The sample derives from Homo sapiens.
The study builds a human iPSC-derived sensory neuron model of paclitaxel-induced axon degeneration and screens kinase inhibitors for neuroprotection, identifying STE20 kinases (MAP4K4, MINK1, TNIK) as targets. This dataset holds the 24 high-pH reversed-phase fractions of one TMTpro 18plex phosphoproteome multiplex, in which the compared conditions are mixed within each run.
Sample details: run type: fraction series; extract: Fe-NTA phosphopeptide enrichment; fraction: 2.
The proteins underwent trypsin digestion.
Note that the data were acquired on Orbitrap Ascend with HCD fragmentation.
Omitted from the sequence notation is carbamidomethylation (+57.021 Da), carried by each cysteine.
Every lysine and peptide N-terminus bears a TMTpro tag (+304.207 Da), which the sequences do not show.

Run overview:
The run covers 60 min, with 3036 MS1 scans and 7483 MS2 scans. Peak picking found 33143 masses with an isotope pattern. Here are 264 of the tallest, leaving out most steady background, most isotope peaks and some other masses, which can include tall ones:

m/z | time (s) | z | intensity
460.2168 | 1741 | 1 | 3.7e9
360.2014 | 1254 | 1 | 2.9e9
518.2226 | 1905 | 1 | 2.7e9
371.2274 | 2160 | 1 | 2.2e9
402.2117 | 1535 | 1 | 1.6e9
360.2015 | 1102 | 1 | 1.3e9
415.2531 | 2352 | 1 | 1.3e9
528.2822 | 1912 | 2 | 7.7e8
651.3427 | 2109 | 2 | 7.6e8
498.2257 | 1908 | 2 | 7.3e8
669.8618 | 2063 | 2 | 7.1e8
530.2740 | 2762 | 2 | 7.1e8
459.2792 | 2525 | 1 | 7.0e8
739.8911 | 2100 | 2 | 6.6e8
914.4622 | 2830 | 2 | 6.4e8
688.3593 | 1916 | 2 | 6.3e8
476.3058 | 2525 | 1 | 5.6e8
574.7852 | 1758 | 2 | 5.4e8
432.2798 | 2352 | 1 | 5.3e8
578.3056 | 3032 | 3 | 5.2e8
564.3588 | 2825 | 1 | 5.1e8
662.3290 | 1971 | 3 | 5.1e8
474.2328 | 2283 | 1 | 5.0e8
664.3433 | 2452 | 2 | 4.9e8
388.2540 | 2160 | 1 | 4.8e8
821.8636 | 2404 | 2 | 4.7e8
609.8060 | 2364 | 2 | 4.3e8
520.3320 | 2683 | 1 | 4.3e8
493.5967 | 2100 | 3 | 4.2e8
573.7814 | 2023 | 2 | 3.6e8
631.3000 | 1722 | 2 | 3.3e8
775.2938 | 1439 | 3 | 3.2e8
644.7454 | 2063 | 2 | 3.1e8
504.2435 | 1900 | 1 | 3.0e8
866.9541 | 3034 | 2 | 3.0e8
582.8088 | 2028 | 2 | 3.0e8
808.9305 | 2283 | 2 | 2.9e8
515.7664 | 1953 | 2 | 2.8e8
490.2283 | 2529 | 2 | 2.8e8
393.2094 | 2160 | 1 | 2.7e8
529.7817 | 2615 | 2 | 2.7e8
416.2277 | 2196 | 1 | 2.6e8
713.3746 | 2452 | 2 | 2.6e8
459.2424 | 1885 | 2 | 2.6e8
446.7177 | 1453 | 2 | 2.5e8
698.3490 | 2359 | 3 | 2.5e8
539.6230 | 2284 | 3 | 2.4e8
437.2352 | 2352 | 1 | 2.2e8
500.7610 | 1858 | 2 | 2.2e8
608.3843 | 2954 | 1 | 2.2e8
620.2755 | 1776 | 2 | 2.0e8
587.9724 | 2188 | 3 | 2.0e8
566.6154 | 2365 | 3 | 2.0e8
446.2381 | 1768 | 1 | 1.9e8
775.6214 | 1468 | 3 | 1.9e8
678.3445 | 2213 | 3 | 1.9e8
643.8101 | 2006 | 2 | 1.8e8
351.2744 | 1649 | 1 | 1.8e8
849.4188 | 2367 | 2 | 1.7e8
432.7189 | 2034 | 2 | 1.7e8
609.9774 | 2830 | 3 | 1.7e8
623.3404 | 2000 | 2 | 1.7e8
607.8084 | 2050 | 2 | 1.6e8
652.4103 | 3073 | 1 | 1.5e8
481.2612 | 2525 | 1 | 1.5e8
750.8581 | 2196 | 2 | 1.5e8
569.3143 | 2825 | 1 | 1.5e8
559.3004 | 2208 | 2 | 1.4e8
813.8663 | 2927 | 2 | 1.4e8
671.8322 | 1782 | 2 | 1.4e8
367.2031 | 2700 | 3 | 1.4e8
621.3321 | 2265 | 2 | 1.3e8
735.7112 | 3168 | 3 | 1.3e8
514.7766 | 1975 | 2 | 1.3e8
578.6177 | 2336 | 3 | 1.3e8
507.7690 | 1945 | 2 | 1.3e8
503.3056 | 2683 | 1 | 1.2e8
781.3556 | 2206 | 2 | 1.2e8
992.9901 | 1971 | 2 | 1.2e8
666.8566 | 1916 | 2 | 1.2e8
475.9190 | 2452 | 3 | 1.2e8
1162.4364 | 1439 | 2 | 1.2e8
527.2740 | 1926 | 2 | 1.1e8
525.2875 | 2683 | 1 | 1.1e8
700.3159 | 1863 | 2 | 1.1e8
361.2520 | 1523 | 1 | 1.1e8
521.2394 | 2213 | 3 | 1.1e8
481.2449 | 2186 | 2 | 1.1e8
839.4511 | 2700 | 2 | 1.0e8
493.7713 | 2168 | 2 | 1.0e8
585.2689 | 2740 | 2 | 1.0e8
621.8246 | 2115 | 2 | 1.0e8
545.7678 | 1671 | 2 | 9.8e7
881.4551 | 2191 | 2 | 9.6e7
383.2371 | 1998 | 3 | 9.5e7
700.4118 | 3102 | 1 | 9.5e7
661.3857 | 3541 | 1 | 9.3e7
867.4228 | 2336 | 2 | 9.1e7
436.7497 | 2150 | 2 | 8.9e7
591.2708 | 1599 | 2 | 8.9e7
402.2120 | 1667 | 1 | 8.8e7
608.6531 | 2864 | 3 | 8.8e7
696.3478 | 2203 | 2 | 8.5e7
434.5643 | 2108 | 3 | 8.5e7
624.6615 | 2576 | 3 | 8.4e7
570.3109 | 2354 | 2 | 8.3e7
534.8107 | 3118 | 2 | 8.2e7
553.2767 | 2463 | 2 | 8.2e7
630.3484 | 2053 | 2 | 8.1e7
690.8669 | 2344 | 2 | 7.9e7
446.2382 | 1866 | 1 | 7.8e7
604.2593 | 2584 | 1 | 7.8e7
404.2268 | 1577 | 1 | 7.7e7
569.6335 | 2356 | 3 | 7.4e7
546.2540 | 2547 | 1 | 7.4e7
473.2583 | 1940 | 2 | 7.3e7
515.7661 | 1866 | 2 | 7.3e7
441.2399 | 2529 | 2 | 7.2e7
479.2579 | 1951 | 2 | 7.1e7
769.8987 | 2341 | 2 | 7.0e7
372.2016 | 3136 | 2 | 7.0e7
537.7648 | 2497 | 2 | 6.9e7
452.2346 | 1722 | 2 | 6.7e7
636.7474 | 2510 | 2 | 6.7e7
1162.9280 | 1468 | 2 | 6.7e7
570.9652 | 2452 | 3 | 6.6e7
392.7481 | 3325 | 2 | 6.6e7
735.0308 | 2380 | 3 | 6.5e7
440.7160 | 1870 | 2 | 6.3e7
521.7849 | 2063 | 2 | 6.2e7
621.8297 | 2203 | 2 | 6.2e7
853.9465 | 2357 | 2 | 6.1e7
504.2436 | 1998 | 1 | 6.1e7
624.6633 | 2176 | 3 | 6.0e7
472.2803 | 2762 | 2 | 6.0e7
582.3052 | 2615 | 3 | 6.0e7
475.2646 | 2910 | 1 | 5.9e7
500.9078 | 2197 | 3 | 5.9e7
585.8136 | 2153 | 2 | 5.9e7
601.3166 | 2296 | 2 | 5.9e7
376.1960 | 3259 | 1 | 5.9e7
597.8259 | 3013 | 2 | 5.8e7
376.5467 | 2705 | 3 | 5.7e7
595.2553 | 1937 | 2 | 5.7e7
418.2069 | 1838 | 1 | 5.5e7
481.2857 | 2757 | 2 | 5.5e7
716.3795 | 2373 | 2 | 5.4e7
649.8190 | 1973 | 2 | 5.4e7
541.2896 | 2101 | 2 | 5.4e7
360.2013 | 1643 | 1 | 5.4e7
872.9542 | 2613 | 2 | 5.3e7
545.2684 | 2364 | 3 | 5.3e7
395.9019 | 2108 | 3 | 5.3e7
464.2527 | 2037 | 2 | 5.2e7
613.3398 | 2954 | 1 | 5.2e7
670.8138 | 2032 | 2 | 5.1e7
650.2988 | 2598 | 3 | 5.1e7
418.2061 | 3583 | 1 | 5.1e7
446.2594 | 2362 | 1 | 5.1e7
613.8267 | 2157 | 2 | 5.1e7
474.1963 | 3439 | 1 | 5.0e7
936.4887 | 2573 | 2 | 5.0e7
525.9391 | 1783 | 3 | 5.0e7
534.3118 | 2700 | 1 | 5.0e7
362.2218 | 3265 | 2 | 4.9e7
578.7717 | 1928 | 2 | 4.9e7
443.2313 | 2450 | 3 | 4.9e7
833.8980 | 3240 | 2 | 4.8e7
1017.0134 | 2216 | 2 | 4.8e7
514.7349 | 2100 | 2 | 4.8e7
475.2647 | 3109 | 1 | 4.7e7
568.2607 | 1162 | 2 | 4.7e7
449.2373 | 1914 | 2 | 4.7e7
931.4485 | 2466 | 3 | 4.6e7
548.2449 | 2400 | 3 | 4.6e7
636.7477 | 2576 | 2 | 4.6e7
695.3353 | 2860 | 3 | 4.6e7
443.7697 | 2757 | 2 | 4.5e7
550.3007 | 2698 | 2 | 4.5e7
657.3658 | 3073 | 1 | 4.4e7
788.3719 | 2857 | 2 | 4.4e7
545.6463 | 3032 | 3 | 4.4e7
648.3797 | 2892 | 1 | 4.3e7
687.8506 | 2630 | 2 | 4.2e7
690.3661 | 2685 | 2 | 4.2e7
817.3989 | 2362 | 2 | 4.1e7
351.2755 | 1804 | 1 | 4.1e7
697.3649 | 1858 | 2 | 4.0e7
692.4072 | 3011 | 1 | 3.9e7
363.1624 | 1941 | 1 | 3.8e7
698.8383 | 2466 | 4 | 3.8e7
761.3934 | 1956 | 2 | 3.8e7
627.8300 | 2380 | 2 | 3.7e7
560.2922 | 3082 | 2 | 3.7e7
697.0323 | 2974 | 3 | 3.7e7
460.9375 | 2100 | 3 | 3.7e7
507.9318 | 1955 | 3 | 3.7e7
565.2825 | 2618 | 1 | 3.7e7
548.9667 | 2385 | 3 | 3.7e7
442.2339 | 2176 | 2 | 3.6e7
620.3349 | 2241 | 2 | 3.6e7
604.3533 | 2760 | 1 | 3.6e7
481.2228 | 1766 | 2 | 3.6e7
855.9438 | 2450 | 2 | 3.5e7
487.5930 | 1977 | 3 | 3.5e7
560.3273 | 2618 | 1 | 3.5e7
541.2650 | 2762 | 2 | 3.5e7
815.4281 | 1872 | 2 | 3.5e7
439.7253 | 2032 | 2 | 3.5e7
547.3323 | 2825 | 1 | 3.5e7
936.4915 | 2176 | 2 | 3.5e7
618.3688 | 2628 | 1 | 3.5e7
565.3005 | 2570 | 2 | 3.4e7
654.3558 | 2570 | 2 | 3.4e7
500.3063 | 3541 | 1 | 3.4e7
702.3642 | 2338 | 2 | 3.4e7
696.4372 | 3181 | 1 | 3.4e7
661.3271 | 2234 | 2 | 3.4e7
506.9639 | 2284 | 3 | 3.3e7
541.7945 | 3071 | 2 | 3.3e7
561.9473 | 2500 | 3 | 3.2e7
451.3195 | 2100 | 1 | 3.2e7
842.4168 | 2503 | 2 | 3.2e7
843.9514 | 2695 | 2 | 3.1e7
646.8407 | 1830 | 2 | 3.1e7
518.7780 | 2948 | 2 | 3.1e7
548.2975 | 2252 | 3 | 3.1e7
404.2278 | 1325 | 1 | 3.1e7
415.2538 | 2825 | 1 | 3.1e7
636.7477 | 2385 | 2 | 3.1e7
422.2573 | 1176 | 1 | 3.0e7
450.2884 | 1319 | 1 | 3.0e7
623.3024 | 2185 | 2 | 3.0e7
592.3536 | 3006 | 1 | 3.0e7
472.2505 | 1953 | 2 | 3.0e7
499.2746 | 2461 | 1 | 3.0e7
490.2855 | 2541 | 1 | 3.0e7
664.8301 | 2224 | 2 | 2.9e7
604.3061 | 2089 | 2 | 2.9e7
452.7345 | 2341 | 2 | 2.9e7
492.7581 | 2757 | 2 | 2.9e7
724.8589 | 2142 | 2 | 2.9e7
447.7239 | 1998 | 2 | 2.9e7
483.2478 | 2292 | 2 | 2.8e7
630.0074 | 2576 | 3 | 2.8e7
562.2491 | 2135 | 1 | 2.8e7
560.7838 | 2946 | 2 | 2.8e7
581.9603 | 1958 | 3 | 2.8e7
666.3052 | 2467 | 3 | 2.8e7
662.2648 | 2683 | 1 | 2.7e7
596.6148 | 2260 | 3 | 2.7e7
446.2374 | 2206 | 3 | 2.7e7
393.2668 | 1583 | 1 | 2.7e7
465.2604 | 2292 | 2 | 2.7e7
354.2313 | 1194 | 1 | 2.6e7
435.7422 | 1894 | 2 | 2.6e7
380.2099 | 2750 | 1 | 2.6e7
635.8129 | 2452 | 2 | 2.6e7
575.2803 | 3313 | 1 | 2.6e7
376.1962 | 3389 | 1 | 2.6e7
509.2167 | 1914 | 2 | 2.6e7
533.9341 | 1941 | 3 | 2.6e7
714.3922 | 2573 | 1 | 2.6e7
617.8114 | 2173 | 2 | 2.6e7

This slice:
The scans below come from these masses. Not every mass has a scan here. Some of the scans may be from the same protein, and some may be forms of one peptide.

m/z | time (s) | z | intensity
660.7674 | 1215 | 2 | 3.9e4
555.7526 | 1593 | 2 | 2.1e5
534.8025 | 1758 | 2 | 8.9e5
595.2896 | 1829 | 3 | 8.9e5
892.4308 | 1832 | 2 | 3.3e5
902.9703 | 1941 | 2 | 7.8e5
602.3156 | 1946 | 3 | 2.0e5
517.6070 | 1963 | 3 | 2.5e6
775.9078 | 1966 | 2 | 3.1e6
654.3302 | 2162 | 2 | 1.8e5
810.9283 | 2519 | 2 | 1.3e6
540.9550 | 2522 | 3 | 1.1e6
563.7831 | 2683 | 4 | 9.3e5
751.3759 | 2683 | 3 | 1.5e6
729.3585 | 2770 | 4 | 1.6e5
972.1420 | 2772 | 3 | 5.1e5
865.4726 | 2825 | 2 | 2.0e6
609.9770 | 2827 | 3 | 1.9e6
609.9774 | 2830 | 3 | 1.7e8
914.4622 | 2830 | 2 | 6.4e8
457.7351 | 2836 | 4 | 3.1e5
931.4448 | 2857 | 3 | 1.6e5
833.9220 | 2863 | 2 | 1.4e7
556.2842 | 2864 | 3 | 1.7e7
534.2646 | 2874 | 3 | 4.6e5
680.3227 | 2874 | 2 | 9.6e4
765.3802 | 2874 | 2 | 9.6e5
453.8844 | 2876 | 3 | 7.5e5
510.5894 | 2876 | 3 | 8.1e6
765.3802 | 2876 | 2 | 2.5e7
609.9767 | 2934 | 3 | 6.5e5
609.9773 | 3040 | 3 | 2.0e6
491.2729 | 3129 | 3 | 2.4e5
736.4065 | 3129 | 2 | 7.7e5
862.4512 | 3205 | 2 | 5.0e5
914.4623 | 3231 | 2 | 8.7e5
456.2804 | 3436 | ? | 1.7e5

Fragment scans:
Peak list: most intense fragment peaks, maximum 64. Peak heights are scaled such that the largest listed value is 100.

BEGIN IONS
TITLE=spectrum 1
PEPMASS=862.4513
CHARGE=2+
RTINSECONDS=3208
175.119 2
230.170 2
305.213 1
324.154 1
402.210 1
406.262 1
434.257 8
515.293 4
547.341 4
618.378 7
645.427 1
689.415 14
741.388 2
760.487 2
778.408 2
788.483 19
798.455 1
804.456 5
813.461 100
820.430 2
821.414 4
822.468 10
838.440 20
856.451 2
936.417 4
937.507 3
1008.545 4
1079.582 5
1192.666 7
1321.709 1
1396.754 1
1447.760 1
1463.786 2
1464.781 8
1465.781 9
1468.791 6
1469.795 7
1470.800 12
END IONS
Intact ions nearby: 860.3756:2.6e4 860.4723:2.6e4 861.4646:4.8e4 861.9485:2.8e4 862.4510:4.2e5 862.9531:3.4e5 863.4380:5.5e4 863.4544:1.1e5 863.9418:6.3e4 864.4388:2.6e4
Candidate sequences:
1. ELAAVPPELTGS[Phospho]R - 0.55
2. ELAAVPPELT[Phospho]GSR - 0.45
The doubt is over which residue is modified.
Marked peaks for the leading candidate:
y1+	175.119
cleaved tag	305.213
int. PPE	324.154
y4-H3PO4+	402.210
a1+	406.262
b1+	434.257
y5-H3PO4+	515.293
b2+	547.341
b3+	618.378
b4+	689.415
y7-H3PO4+	741.388
a5+	760.487
b5+	788.483
precursor-H3PO4++	813.461
y8-H3PO4+	838.440
y8+	936.417
y9-H3PO4+	937.507
y10-H3PO4+	1008.545
y11-H3PO4+	1079.582
y12-H3PO4+	1192.666

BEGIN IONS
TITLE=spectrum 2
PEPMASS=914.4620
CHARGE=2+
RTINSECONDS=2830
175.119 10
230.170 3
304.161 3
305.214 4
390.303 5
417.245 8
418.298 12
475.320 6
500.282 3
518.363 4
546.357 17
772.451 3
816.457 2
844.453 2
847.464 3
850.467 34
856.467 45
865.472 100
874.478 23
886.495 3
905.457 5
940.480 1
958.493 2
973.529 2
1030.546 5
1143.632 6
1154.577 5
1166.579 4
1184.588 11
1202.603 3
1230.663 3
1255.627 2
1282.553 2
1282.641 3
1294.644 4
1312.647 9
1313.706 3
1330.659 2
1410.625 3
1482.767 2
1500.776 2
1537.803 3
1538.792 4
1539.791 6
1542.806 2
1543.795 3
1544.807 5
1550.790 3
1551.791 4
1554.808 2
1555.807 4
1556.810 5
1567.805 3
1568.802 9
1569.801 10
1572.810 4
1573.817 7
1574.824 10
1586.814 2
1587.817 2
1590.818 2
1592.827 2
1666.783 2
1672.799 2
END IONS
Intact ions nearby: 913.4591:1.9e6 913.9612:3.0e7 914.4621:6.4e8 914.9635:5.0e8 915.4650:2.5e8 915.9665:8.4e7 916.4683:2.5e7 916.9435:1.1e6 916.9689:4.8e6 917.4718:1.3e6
Candidate sequences:
1. LGAPENSGIST[Phospho]LER - 0.95
Marked peaks:
y1+	175.119
y2+	304.161
cleaved tag	305.214
a1+	390.303
y3+	417.245
b1+	418.298
b2+	475.320
y4-H3PO4+	500.282
a3+	518.363
b3+	546.357
b5+	772.451
y8-H3PO4+	844.453
precursor-H3PO4++	865.472
b6+	886.495
precursor-H2O++	905.457
y9-H3PO4+	958.493
b7+	973.529
b8+	1030.546
b9+	1143.632
y11-H3PO4+	1184.588
b10+	1230.663
y12-H3PO4+	1255.627
y13-H3PO4+	1312.647
b11-H3PO4+	1313.706
y13+	1410.625

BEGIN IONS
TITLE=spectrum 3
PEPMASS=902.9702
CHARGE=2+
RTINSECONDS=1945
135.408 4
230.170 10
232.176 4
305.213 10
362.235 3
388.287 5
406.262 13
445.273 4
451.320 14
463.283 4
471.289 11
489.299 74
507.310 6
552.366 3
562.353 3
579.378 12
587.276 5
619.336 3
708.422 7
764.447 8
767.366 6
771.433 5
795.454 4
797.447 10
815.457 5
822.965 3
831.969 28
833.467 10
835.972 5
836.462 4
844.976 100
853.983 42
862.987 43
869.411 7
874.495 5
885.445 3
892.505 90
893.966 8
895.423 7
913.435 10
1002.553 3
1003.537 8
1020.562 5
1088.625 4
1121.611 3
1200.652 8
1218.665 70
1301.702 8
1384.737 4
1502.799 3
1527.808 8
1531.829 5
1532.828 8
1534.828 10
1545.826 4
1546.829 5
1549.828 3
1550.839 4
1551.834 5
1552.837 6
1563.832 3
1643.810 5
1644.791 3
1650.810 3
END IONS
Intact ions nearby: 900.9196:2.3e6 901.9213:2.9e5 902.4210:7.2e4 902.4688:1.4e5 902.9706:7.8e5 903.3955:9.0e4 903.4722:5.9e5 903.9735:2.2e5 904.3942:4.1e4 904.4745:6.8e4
Candidate sequences:
1. TT[Phospho]PTQPSEQK - 0.99
Marked peaks:
cleaved tag	305.213
b1+	406.262
y1+	451.320
b2-H3PO4+	489.299
y2-NH3+	562.353
y2+	579.378
b2+	587.276
y3+	708.422
b4-H2O+	767.366
y4+	795.454
b5-H3PO4+	815.457
precursor-H3PO4++	853.983
y5-H2O+	874.495
a5+	885.445
y5+	892.505
precursor-H2O++	893.966
b5-H2O+	895.423
b5+	913.435
y6-H2O+	1002.553
y6-NH3+	1003.537
y6+	1020.562
y7+	1121.611
y8-H2O+	1200.652
y8+	1218.665
y9-H3PO4+	1301.702

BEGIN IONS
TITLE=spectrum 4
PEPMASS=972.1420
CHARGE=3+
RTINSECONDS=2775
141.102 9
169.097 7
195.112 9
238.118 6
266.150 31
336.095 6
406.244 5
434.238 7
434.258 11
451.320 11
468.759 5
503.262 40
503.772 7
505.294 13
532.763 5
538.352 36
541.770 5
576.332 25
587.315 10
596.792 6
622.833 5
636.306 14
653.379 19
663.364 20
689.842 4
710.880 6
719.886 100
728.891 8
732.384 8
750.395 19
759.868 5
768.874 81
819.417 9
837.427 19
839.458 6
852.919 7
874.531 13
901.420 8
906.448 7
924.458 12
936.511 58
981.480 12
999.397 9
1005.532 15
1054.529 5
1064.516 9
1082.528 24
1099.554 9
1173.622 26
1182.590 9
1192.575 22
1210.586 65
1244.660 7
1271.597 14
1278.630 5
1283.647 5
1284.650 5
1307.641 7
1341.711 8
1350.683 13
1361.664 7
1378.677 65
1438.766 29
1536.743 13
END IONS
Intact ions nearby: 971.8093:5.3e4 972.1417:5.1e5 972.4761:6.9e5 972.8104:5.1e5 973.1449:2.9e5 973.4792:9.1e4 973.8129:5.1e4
Candidate sequences:
1. EAASSSSGTQPAPPAPAS[Phospho]PWDSK - 0.99
Marked peaks:
int. PA-CO	141.102
int. PA	169.097
int. PP	195.112
int. PAP	266.150
int. PAS[Phospho]	336.095
int. PAPPA	434.238
b1+	434.258
y1+	451.320
y5++	468.759
b2+	505.294
y2+	538.352
b3+	576.332
y8-H3PO4++	587.315
y9-H3PO4++	622.833
y8++	636.306
y3+	653.379
b4+	663.364
y11-H3PO4++	719.886
b5-H2O+	732.384
b5+	750.395
y11-H2O++	759.868
y11++	768.874
b6-H2O+	819.417
b6+	837.427
y4+	839.458
y13++	852.919
b7-H2O+	906.448
b7+	924.458
y5+	936.511
b8+	981.480
y6-H3PO4+	1005.532
a9+	1054.529
b9-H2O+	1064.516
b9+	1082.528
y8-H3PO4+	1173.622
a10+	1182.590
b10-H2O+	1192.575
b10+	1210.586
y9-H3PO4+	1244.660
y8+	1271.597
b11+	1307.641
y10-H3PO4+	1341.711
a12+	1350.683
b12+	1378.677
y11-H3PO4+	1438.766
y11+	1536.743

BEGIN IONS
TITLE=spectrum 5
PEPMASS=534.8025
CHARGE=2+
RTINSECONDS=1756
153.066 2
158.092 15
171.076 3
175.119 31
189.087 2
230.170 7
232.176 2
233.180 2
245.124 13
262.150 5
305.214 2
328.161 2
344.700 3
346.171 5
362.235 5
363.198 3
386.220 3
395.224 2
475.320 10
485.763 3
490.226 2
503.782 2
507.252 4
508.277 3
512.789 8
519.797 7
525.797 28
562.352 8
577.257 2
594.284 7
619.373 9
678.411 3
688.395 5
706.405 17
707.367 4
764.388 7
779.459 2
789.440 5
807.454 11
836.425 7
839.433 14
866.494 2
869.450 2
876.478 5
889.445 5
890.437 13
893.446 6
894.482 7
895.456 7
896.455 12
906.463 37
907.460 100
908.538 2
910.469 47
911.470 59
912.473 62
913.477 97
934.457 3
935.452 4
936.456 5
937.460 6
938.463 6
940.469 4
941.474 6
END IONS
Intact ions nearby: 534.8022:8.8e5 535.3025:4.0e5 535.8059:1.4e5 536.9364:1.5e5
Candidate sequences:
1. GLSGSTSR - 0.99
Marked peaks:
y1-NH3+	158.092
y1+	175.119
y2-NH3+	245.124
y2+	262.150
cleaved tag	305.214
y3-NH3+	346.171
b1+	362.235
y3+	363.198
b2+	475.320
y5-NH3+	490.226
y5+	507.252
precursor-H2O++	525.797
b3+	562.352
y6-NH3+	577.257
y6+	594.284
b4+	619.373
a5+	678.411
b5-H2O+	688.395
b5+	706.405
y7+	707.367
a6+	779.459
b6-H2O+	789.440
b6+	807.454
a7+	866.494
b7-H2O+	876.478
b7+	894.482

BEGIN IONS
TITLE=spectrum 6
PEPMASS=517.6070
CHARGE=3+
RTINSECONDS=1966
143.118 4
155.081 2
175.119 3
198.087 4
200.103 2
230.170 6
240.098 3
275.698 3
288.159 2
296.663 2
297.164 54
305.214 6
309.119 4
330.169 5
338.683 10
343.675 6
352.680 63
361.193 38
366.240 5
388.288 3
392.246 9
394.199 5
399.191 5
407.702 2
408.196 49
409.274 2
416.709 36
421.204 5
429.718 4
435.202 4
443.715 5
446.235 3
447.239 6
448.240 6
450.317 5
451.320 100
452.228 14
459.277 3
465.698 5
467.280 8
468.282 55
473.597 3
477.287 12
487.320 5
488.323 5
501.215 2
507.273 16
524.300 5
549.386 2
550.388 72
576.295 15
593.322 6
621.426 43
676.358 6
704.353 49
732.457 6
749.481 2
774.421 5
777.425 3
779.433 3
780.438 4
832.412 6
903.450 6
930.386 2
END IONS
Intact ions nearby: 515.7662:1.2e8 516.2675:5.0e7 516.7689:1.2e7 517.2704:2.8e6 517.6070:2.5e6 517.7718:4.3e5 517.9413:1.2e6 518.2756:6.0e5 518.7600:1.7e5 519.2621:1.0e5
Candidate sequences:
1. SDS[Phospho]QQAVK - 0.99
Marked peaks:
y2++	275.698
cleaved tag	305.214
b1+	392.246
y1+	451.320
b2+	507.273
y2+	550.388
b3-H3PO4+	576.295
y3+	621.426
b4-H3PO4+	704.353
y4-NH3+	732.457
y4+	749.481
b5-H3PO4+	832.412
b6-H3PO4+	903.450
b5+	930.386

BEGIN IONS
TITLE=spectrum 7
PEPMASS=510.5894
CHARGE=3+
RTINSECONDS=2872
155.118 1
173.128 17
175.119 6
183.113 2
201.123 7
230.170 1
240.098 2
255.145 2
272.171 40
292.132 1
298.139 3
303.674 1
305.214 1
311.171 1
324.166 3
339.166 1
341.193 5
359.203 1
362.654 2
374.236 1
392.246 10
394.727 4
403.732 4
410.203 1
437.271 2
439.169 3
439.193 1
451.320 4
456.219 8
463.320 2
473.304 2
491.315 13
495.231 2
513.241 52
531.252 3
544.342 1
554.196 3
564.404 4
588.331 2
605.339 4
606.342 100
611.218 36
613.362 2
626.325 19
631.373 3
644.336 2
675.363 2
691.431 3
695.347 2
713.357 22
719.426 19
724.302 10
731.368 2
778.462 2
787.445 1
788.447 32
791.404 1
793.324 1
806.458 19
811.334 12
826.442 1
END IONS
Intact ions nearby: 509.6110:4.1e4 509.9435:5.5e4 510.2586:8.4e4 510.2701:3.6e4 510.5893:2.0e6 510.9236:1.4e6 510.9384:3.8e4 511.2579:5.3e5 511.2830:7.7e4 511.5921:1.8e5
Candidate sequences:
1. SVDISLGDS[Phospho]PR - 0.99
Marked peaks:
int. IS-CO	173.128
y1+	175.119
int. IS-H2O	183.113
int. IS	201.123
y2-NH3+	255.145
y2+	272.171
cleaved tag	305.214
y3-H3PO4+	341.193
y6++	362.654
b1+	392.246
y3+	439.169
y4-H3PO4+	456.219
a2+	463.320
b2-H2O+	473.304
b2+	491.315
y5-H3PO4+	513.241
y4+	554.196
b3-H2O+	588.331
b3+	606.342
y5+	611.218
y6-H3PO4+	626.325
a4+	691.431
y7-H3PO4+	713.357
b4+	719.426
y6+	724.302
a5+	778.462
b5-H2O+	788.447
y7-H2O+	793.324
b5+	806.458
y7+	811.334
y8-H3PO4+	826.442

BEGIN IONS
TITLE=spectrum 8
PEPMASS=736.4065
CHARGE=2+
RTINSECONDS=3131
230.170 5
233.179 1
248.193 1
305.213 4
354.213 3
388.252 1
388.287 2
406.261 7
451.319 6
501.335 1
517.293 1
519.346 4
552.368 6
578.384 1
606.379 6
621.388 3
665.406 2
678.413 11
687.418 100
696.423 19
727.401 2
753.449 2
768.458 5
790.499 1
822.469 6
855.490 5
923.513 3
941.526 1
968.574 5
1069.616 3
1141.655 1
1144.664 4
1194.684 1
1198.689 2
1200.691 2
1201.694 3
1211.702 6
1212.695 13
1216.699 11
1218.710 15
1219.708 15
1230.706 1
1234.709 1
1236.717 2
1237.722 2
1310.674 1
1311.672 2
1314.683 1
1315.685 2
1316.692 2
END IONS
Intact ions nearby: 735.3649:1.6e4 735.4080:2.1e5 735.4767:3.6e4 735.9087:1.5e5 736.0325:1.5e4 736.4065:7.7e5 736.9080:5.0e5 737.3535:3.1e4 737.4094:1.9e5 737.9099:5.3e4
Candidate sequences:
1. TLSFS[Phospho]TK - 0.99
Marked peaks:
cleaved tag	305.213
b1+	406.261
y1+	451.319
b2-H2O+	501.335
b2+	519.346
y2+	552.368
a3+	578.384
b3+	606.379
y3-H3PO4+	621.388
precursor-H3PO4++	687.418
precursor-H2O++	727.401
b4+	753.449
y4-H3PO4+	768.458
b5-H3PO4+	822.469
y5-H3PO4+	855.490
b6-H3PO4+	923.513
y6-H3PO4+	968.574

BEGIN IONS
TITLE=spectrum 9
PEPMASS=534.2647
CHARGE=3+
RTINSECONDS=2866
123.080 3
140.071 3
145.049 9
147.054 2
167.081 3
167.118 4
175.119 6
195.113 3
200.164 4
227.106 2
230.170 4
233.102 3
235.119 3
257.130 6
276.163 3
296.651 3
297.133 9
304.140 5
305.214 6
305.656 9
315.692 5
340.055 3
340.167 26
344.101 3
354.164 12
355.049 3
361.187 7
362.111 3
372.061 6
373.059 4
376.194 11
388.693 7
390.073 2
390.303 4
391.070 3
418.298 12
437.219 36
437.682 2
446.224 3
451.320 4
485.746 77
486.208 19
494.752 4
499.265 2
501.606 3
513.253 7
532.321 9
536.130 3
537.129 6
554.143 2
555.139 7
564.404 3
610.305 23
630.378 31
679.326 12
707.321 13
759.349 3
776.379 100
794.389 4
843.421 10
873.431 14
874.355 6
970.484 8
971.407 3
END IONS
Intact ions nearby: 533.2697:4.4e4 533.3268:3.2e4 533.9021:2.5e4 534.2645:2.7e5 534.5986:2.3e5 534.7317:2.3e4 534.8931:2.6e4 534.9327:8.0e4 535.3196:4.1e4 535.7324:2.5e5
Candidate sequences:
1. LDPPPS[Phospho]PHSNR - 0.99
Marked peaks:
int. PP-CO	167.118
y1+	175.119
int. PP	195.113
int. PH	235.119
y4++	257.130
y5-H2O++	296.651
cleaved tag	305.214
y5++	305.656
y6-H3PO4++	340.167
int. PPS[Phospho]-H2O	344.101
int. PPS[Phospho]	362.111
y3+	376.194
y7-H3PO4++	388.693
a1+	390.303
b1+	418.298
y8-H3PO4++	437.219
y7++	437.682
y9-H3PO4++	485.746
y8++	486.208
precursor-H3PO4+++	501.606
y4+	513.253
y5+	610.305
b3+	630.378
y6-H3PO4+	679.326
y7-H3PO4+	776.379
y8-H3PO4+	873.431
y7+	874.355
y9-H3PO4+	970.484
y8+	971.407

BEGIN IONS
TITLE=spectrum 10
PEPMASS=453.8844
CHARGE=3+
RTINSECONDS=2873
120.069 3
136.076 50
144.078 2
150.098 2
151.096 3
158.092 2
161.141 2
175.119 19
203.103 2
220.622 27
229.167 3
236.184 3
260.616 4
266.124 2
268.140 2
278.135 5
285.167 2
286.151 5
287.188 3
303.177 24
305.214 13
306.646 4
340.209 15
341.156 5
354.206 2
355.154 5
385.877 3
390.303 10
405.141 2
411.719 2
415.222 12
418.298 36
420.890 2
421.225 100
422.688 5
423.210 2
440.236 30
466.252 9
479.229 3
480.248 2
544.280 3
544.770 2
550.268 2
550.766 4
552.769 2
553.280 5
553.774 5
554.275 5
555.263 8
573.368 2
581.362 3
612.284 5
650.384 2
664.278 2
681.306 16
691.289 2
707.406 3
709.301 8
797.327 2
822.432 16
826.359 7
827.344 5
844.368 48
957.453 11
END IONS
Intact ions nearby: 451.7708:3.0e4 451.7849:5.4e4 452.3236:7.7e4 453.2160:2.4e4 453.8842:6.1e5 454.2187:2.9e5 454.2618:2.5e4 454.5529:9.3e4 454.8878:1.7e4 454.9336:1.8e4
Candidate sequences:
1. LYS[Phospho]GDHQR - 0.99
Marked peaks:
imm(Y)	136.076
y1-NH3+	158.092
y1+	175.119
y3++	220.622
int. HQ	266.124
y4++	278.135
y2-H2O+	285.167
y2-NH3+	286.151
y2+	303.177
cleaved tag	305.214
y5++	306.646
y6-H3PO4++	341.156
a1+	390.303
b1+	418.298
precursor-H3PO4+++	421.225
y7-H3PO4++	422.688
y3-NH3+	423.210
y3+	440.236
b6-H3PO4++	480.248
b7-H3PO4++	544.280
y4+	555.263
b2+	581.362
y5+	612.284
b3-H3PO4+	650.384
y6-H3PO4+	681.306
b4-H3PO4+	707.406
b5-H3PO4+	822.432
y7-H3PO4+	844.368

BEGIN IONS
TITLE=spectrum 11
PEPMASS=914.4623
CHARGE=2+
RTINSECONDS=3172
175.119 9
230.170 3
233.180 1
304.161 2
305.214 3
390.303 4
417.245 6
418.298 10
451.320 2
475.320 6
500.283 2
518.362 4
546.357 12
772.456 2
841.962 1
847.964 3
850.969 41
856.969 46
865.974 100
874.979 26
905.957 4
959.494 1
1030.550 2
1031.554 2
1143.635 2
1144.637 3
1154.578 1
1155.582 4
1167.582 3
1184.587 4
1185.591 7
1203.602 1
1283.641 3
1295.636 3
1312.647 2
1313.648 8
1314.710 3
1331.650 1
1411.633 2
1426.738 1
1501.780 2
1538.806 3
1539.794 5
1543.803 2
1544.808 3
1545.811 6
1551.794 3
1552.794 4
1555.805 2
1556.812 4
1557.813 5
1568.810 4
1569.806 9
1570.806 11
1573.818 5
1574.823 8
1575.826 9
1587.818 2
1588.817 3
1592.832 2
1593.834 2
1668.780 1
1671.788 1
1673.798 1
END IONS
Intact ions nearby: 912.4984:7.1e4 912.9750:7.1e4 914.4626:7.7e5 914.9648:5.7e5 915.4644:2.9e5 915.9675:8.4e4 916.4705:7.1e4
The same precursor as scan 2, but 6 min later. The peaks in common include scan 2's b2+, b3+, b5+, b8+, b9+, y1+, y2+ and y3+.
Candidate sequences:
1. LGAPENSGIST[Phospho]LER - 0.75
2. LGAPENSGIS[Phospho]TLER - 0.20
The doubt is over which residue is modified.
Marked peaks for the leading candidate:
y1+	175.119
y2+	304.161
cleaved tag	305.214
a1+	390.303
y3+	417.245
b1+	418.298
b2+	475.320
y4-H3PO4+	500.283
a3+	518.362
b3+	546.357
b5+	772.456
precursor-NH3++	905.957
b8+	1030.550
b8+ isotope	1031.554
b9+	1143.635
y11-H3PO4+	1184.587
y13-H3PO4+	1312.647

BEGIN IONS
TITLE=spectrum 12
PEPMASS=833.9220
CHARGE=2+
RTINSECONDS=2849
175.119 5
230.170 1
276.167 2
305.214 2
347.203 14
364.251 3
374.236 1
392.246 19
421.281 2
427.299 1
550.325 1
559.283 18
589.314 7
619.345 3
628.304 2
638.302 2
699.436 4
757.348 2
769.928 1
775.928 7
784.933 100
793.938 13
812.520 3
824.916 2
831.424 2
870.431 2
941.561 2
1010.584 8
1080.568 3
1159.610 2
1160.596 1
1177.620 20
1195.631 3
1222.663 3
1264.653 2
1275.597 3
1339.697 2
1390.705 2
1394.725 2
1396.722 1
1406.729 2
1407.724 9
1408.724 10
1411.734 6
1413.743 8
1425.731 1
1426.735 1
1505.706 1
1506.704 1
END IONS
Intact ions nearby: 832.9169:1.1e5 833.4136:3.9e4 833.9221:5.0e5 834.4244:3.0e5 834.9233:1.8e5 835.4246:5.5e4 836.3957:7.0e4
Candidate sequences:
1. SPPLLES[Phospho]PDATR - 0.99
Marked peaks:
y1+	175.119
y2+	276.167
cleaved tag	305.214
y3+	347.203
a1+	364.251
b1+	392.246
int. PPLL	421.281
int. PPLLE	550.325
y5+	559.283
y11-H3PO4++	589.314
y6-H3PO4+	628.304
y11++	638.302
b4+	699.436
y7-H3PO4+	757.348
precursor-H3PO4++	784.933
b5+	812.520
precursor-H2O++	824.916
y8-H3PO4+	870.431
b6+	941.561
b7-H3PO4+	1010.584
y10-H3PO4+	1080.568
y11-H3PO4+	1177.620
b9-H3PO4+	1222.663
y11+	1275.597

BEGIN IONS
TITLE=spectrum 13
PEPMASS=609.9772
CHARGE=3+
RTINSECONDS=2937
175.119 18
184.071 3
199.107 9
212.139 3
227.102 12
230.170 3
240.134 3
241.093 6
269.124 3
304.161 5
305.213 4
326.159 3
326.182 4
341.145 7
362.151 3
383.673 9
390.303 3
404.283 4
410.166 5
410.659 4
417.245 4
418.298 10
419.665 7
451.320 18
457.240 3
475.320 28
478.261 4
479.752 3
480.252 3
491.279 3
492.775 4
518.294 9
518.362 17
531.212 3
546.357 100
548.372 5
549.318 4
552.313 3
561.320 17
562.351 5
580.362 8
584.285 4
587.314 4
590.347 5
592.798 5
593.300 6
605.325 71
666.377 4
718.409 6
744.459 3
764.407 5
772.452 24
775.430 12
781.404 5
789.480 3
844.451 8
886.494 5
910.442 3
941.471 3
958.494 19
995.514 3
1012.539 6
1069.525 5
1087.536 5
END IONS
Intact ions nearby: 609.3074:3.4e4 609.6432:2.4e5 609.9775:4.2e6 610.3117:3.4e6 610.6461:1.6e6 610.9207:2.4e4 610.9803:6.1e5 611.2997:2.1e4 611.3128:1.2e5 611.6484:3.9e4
The same neutral mass as scan 2, in a different charge state, but 2 min later. A modification may sit on another residue here, which would move the fragments between the two sites. The peaks in common include scan 2's b1+, b2+, b3+, b5+, b6+, y1+, y2+ and y3+.
Candidate sequences:
1. LGAPENS[Phospho]GISTLER - 0.99
Marked peaks:
y1+	175.119
int. PE-CO	199.107
int. PE	227.102
y2+	304.161
cleaved tag	305.213
int. PEN	341.145
a1+	390.303
y3+	417.245
b1+	418.298
b2+	475.320
y9-H3PO4++	479.752
y9-H3PO4++ isotope	480.252
y4+	518.294
a3+	518.362
b3+	546.357
y5-H2O+	587.314
y11-H3PO4++	592.798
y11-H3PO4++ isotope	593.300
y5+	605.325
y6+	718.409
a5+	744.459
b5+	772.452
y7+	775.430
y8-H3PO4+	844.451
b6+	886.494
y9-H3PO4+	958.494
b8-H3PO4+	1012.539
y10-H3PO4+	1087.536

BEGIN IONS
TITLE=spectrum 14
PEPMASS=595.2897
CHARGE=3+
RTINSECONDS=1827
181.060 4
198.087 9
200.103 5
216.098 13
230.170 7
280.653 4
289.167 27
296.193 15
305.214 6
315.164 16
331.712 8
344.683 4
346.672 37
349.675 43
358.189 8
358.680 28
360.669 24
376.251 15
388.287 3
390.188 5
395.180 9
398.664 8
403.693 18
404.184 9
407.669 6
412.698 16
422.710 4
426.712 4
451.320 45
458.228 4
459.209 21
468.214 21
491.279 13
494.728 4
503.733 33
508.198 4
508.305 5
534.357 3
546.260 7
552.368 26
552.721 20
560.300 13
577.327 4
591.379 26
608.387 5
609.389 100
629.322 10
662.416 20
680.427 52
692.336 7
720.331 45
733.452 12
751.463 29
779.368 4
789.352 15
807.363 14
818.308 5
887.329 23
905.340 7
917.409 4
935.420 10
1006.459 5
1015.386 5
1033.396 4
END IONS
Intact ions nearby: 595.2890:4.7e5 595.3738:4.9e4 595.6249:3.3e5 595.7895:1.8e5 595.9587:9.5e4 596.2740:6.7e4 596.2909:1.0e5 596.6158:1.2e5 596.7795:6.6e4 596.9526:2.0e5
Candidate sequences:
1. ADS[Phospho]CSQAAGTK - 0.99
Marked peaks:
int. SQ-H2O	198.087
int. QA	200.103
int. SQ	216.098
y3-H2O++	296.193
cleaved tag	305.214
y4-H2O++	331.712
b1+	376.251
y1+	451.320
b2+	491.279
y2-H2O+	534.357
y2+	552.368
b3-H3PO4+	560.300
y3-H2O+	591.379
y3+	609.389
y4-H2O+	662.416
y4+	680.427
b4-H3PO4+	720.331
y5-H2O+	733.452
y5+	751.463
b5-H3PO4+	807.363
b4+	818.308
b5-H2O+	887.329
b5+	905.340
b6-H3PO4+	935.420
b7-H3PO4+	1006.459
b6-H2O+	1015.386
b6+	1033.396

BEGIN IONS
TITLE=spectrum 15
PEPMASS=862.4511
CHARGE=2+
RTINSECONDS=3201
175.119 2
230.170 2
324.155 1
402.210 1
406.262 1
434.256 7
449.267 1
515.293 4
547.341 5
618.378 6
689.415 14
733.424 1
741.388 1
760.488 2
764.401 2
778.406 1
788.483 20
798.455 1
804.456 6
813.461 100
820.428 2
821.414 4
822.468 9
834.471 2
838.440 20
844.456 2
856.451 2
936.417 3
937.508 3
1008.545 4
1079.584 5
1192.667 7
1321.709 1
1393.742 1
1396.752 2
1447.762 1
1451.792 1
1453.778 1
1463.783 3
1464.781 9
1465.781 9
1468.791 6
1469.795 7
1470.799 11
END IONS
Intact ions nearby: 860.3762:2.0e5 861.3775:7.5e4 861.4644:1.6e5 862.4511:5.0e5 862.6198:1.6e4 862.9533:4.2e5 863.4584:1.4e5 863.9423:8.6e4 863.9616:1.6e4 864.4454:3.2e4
Candidate sequences:
1. ELAAVPPELTGS[Phospho]R - 0.55
2. ELAAVPPELT[Phospho]GSR - 0.45
The doubt is over which residue is modified.
Marked peaks for the leading candidate:
y1+	175.119
int. PPE	324.155
y4-H3PO4+	402.210
a1+	406.262
b1+	434.256
y5-H3PO4+	515.293
b2+	547.341
b3+	618.378
b4+	689.415
y7-H3PO4+	741.388
a5+	760.488
b5+	788.483
precursor-H3PO4++	813.461
y8-H3PO4+	838.440
y8+	936.417
y9-H3PO4+	937.508
y10-H3PO4+	1008.545
y11-H3PO4+	1079.584
y12-H3PO4+	1192.667
b12-H3PO4+	1451.792

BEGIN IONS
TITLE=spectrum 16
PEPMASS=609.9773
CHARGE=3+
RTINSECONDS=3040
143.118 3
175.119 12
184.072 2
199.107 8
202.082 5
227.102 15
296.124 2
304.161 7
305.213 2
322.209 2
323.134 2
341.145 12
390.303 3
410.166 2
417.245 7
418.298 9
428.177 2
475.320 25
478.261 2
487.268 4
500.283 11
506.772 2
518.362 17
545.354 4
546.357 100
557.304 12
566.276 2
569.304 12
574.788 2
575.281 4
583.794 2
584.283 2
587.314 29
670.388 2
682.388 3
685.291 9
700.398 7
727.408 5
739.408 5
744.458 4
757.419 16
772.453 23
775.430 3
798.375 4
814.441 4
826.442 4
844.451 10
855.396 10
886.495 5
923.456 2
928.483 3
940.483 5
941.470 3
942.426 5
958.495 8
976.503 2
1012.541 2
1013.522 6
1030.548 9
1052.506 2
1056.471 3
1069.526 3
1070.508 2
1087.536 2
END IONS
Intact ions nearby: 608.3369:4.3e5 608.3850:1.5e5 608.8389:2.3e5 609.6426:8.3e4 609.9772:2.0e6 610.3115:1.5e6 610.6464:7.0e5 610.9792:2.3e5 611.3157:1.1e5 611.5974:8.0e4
The same precursor as scan 13, but 2 min later. A modification may sit on another residue here, which would move the fragments between the two sites. The peaks in common include that scan's b1+, b2+, b3+, b5+, b6+, y1+, y2+ and y3+.
Candidate sequences:
1. LGAPENSGIST[Phospho]LER - 0.90
2. LGAPENSGIS[Phospho]TLER - 0.10
The doubt is over which residue is modified.
Marked peaks for the leading candidate:
y1+	175.119
int. NS-H2O	184.072
int. PE-CO	199.107
int. NS	202.082
int. PE	227.102
y2+	304.161
cleaved tag	305.213
int. PEN-H2O	323.134
int. PEN	341.145
a1+	390.303
y3+	417.245
b1+	418.298
int. PENS	428.177
b2+	475.320
y4-H3PO4+	500.283
a3+	518.362
b3+	546.357
y5-H3PO4+	587.314
y5+	685.291
y6-H3PO4+	700.398
a5+	744.458
y7-H3PO4+	757.419
b5+	772.453
y6+	798.375
y8-H3PO4+	844.451
y7+	855.396
b6+	886.495
y8+	942.426
y9-H3PO4+	958.495
b8-H2O+	1012.541
b8-NH3+	1013.522
b8+	1030.548
y9+	1056.471
y10-H3PO4+	1087.536

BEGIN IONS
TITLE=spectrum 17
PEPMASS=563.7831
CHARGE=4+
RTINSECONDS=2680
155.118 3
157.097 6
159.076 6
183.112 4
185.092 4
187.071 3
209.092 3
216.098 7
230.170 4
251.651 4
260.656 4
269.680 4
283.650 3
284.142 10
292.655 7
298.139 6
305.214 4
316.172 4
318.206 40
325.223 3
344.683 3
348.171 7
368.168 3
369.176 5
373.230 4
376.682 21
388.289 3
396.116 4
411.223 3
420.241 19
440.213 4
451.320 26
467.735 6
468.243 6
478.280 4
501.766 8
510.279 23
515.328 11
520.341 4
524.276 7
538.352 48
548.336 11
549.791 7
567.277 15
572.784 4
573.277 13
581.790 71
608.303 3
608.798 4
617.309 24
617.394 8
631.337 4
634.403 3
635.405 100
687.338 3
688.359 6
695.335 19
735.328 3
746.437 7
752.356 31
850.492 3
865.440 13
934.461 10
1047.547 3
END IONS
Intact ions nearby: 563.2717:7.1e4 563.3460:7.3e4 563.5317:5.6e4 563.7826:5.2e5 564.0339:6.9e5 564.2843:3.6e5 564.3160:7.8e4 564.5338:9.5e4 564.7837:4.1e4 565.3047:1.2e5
Candidate sequences:
1. DM[Oxidation]QGLS[Phospho]LDAASQPSK - 0.99
Marked peaks:
int. PS-CO	157.097
int. AS	159.076
int. PS	185.092
int. DA	187.071
int. SQ	216.098
y2++	269.680
cleaved tag	305.214
y3++	318.206
y4-H2O++	373.230
int. S[Phospho]LD	396.116
b1+	420.241
y1+	451.320
y2-H2O+	520.341
y2+	538.352
b2+	567.277
y3-H2O+	617.394
b3-CH4SO+	631.337
y3+	635.405
b4-CH4SO+	688.359
b3+	695.335
b4-NH3+	735.328
y4-NH3+	746.437
b4+	752.356
y5+	850.492
b5+	865.440
b6-H3PO4+	934.461
b7-H3PO4+	1047.547

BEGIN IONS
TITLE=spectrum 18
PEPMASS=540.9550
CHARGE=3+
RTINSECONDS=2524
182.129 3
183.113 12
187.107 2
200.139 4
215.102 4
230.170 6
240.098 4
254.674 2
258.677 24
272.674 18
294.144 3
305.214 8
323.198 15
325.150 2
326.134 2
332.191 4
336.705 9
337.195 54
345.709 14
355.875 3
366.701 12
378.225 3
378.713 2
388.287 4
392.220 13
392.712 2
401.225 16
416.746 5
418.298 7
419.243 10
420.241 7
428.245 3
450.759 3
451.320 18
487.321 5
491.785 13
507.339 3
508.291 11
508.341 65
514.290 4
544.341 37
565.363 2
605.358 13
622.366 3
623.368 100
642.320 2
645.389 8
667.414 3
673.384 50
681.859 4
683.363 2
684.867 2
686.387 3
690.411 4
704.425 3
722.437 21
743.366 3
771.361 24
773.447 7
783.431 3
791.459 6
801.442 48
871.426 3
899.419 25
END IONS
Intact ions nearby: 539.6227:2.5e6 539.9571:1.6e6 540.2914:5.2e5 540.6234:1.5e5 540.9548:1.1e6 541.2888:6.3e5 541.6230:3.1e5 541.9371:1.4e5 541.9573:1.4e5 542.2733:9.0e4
Candidate sequences:
1. LS[Phospho]GEQVDGK - 0.99
Marked peaks:
int. VD-CO	187.107
int. VD	215.102
y2++	254.674
cleaved tag	305.214
y5-H2O++	416.746
b1+	418.298
y1+	451.320
b2-H3PO4+	487.321
precursor-H3PO4+++	508.291
y2+	508.341
b3-H3PO4+	544.341
y3-H2O+	605.358
y3+	623.368
b3+	642.320
b4-H3PO4+	673.384
y4-H2O+	704.425
y4+	722.437
a4+	743.366
b4+	771.361
b5-H3PO4+	801.442
a5+	871.426
b5+	899.419

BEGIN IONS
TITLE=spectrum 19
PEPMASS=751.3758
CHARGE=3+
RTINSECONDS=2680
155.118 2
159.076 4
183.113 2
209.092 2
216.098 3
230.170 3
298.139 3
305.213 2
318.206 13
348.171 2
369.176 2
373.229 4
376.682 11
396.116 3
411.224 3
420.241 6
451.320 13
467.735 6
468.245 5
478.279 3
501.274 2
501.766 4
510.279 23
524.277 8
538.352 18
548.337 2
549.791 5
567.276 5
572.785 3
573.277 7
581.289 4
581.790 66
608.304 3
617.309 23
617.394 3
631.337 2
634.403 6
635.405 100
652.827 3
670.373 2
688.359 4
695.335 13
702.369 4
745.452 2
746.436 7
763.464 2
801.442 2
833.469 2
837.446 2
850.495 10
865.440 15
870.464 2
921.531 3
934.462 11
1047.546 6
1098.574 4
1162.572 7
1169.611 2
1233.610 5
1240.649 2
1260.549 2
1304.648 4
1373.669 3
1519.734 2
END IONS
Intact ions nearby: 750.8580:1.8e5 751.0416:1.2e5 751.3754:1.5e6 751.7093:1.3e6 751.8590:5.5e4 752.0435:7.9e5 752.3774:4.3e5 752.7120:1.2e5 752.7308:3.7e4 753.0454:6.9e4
The same neutral mass as scan 17, in a different charge state and at about the same time. Shared peaks include that scan's b2+, b3+, b5+, y1+, y2+, y3+, y3++ and y5+.
Candidate sequences:
1. DM[Oxidation]QGLS[Phospho]LDAASQPSK - 0.99
Marked peaks:
int. AS	159.076
int. SQ	216.098
cleaved tag	305.213
y3++	318.206
y4-H2O++	373.229
int. S[Phospho]LD	396.116
b1+	420.241
y1+	451.320
y2+	538.352
b2+	567.276
y3-H2O+	617.394
b3-CH4SO+	631.337
y3+	635.405
b4-CH4SO+	688.359
b3+	695.335
y4-H2O+	745.452
y4-NH3+	746.436
y4+	763.464
b5-CH4SO+	801.442
y5-NH3+	833.469
a5+	837.446
y5+	850.495
b5+	865.440
y6+	921.531
b6-H3PO4+	934.462
b7-H3PO4+	1047.546
b8-H3PO4+	1162.572
b9-H3PO4+	1233.610
b8+	1260.549
b10-H3PO4+	1304.648
b12-H3PO4+	1519.734

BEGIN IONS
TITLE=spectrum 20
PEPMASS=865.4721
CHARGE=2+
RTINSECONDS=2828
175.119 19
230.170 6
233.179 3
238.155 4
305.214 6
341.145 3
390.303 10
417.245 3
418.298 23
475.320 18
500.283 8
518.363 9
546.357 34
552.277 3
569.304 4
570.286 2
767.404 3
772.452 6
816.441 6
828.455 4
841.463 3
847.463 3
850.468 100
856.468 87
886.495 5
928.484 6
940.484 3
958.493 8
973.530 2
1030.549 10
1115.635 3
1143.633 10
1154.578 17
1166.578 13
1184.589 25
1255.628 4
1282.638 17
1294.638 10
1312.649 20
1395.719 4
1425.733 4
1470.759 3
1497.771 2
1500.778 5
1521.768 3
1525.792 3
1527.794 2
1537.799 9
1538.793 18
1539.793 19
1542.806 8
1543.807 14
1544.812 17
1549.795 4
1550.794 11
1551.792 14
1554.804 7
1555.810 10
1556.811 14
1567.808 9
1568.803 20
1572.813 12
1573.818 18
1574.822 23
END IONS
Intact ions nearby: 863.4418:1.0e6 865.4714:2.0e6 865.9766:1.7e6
Against scan 2, the neutral mass is about 97.98 Da lighter. Shared peaks include scan 2's b3+, b5+, b6+, b7+, b8+, b9+, y1+ and y3+. Shifted by that mass: that scan's y13+ to 1312.649.
Candidate sequences:
1. LGAPENSGIST[Dehydrated]LER - 0.80
2. LGAPENSGIS[Dehydrated]TLER - 0.10
The doubt is over which residue is modified.
Marked peaks for the leading candidate:
y1+	175.119
cleaved tag	305.214
int. PEN	341.145
a1+	390.303
y3+	417.245
b1+	418.298
b2+	475.320
y4+	500.283
a3+	518.363
b3+	546.357
y5-H2O+	569.304
y5-NH3+	570.286
b5+	772.452
precursor-H2O++	856.468
b6+	886.495
y9-H2O+	940.484
y9+	958.493
b7+	973.530
b8+	1030.549
a9+	1115.635
b9+	1143.633
y11-H2O+	1166.578
y11+	1184.589
y12+	1255.628
y13-H2O+	1294.638
y13+	1312.649
b13-NH3+	1538.793
b13-NH3+ isotope	1539.793

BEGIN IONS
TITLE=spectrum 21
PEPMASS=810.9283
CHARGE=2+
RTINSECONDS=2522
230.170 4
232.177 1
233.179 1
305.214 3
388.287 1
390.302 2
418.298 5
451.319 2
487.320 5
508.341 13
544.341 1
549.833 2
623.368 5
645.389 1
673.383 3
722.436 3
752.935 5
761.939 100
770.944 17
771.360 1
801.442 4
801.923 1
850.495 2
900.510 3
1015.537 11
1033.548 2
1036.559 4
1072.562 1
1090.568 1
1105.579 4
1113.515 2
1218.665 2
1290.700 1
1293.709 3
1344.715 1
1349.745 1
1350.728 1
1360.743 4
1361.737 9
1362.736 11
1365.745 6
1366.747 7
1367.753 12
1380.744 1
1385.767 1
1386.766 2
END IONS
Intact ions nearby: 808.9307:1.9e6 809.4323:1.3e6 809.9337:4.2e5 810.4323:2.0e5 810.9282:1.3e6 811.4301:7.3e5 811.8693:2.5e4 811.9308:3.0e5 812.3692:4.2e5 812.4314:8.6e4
Same neutral mass as scan 18, at another charge and at about the same time. Recurring here: scan 18's b1+, b4+, y1+, y2+, y3+ and y4+.
Candidate sequences:
1. LS[Phospho]GEQVDGK - 0.99
Marked peaks:
cleaved tag	305.214
a1+	390.302
b1+	418.298
y1+	451.319
b2-H3PO4+	487.320
y2+	508.341
b3-H3PO4+	544.341
y3+	623.368
b4-H3PO4+	673.383
y4+	722.436
precursor-H3PO4++	761.939
b4+	771.360
b5-H3PO4+	801.442
precursor-H2O++	801.923
y5+	850.495
b6-H3PO4+	900.510
b7-H3PO4+	1015.537
y7+	1036.559
b8-H3PO4+	1072.562
y8-H3PO4+	1105.579
b7+	1113.515

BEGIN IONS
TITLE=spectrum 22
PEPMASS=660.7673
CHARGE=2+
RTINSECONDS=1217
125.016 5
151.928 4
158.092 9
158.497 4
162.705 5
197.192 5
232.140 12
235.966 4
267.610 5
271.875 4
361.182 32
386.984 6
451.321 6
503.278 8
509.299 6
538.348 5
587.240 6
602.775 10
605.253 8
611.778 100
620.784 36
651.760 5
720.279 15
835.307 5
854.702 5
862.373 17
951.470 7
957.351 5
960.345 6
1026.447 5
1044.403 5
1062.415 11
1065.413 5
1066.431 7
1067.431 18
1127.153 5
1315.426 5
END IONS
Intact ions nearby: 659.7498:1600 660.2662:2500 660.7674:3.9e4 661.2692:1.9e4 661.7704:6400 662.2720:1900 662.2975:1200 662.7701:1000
Candidate sequences:
1. T[Phospho]DDEDEGR - 0.99
Marked peaks:
y1-NH3+	158.092
y2+	232.140
y3+	361.182
b2-H3PO4+	503.278
y5-H2O+	587.240
y5+	605.253
precursor-H3PO4++	611.778
precursor-H2O++	651.760
y6+	720.279
y7+	835.307
b5-H3PO4+	862.373
b5+	960.345

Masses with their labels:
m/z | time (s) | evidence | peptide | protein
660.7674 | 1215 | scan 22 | T[Phospho]DDEDEGR | FARP1
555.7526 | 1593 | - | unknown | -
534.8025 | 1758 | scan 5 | GLSGSTSR | PLEKHA7
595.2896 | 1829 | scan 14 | ADS[Phospho]CSQAAGTK | SCAF1
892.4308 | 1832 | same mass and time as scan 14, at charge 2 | ADS[Phospho]CSQAAGTK | SCAF1
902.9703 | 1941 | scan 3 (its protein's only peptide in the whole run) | TT[Phospho]PTQPSEQK | SCAF4 (rests on one peptide)
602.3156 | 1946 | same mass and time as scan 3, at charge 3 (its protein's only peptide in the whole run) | TT[Phospho]PTQPSEQK | SCAF4 (rests on one peptide)
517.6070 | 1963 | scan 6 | SDS[Phospho]QQAVK | SNX17
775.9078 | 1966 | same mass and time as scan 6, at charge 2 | SDS[Phospho]QQAVK | SNX17
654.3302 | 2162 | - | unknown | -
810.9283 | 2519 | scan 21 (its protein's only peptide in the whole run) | LS[Phospho]GEQVDGK | FZD6 (rests on one peptide)
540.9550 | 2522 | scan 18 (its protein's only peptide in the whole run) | LS[Phospho]GEQVDGK | FZD6 (rests on one peptide)
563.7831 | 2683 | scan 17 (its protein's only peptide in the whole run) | DM[Oxidation]QGLS[Phospho]LDAASQPSK | MVB12A (rests on one peptide)
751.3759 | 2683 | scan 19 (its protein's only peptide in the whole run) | DM[Oxidation]QGLS[Phospho]LDAASQPSK | MVB12A (rests on one peptide)
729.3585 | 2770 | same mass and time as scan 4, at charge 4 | EAASSSSGTQPAPPAPAS[Phospho]PWDSK | SCAF1
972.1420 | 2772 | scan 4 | EAASSSSGTQPAPPAPAS[Phospho]PWDSK | SCAF1
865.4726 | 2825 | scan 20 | LGAPENSGIST[Dehydrated]LER (site uncertain) | FARP1
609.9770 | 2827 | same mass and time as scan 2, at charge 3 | LGAPENSGIST[Phospho]LER | FARP1
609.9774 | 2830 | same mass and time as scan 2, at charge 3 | LGAPENSGIST[Phospho]LER | FARP1
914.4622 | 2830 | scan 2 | LGAPENSGIST[Phospho]LER | FARP1
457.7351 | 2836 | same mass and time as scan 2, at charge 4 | LGAPENSGIST[Phospho]LER | FARP1
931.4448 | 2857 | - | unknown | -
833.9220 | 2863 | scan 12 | SPPLLES[Phospho]PDATR | SNX17
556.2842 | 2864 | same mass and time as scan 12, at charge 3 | SPPLLES[Phospho]PDATR | SNX17
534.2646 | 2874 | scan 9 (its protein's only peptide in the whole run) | LDPPPS[Phospho]PHSNR | AGAP3 (rests on one peptide)
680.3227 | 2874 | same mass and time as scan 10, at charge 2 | LYS[Phospho]GDHQR | PLEKHA7
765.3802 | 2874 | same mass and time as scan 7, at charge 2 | SVDISLGDS[Phospho]PR | PLEKHA7
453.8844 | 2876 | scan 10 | LYS[Phospho]GDHQR | PLEKHA7
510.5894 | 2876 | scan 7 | SVDISLGDS[Phospho]PR | PLEKHA7
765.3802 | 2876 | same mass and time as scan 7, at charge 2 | SVDISLGDS[Phospho]PR | PLEKHA7
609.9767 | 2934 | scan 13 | LGAPENS[Phospho]GISTLER | FARP1
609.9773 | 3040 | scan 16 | LGAPENSGIST[Phospho]LER (site uncertain) | FARP1
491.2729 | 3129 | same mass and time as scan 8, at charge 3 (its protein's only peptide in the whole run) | TLSFS[Phospho]TK | KIF26B (rests on one peptide)
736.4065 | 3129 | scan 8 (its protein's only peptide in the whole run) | TLSFS[Phospho]TK | KIF26B (rests on one peptide)
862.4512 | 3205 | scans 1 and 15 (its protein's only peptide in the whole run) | ELAAVPPELTGS[Phospho]R (site uncertain) | DVL1P1 (or a close relative) (rests on one peptide)
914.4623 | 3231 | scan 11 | LGAPENSGIST[Phospho]LER (site uncertain) | FARP1
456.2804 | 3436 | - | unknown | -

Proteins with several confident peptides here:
- Scans 2, 11, 13, 16, 20 and 22: 2 peptides of FERM, ARHGEF and pleckstrin domain-containing protein 1 (FARP1, Q9Y4F1). These scans cover residues 14-27 and 525-532 of its 1045 residues.
- Scans 4 and 14: 2 peptides of Splicing factor, arginine/serine-rich 19 (SCAF1, Q9H7N4). These scans cover residues 531-553 and 947-957 of its 1312 residues.
- Scans 5, 7 and 10: 3 peptides of Pleckstrin homology domain-containing family A member 7 (PLEKHA7, Q6IQ23). These scans cover residues 604-614, 1018-1025 and 1061-1068 of its 1121 residues.
- Scans 6 and 12: 2 peptides of Sorting nexin-17 (SNX17, Q15036). These scans cover residues 407-426 of its 470 residues.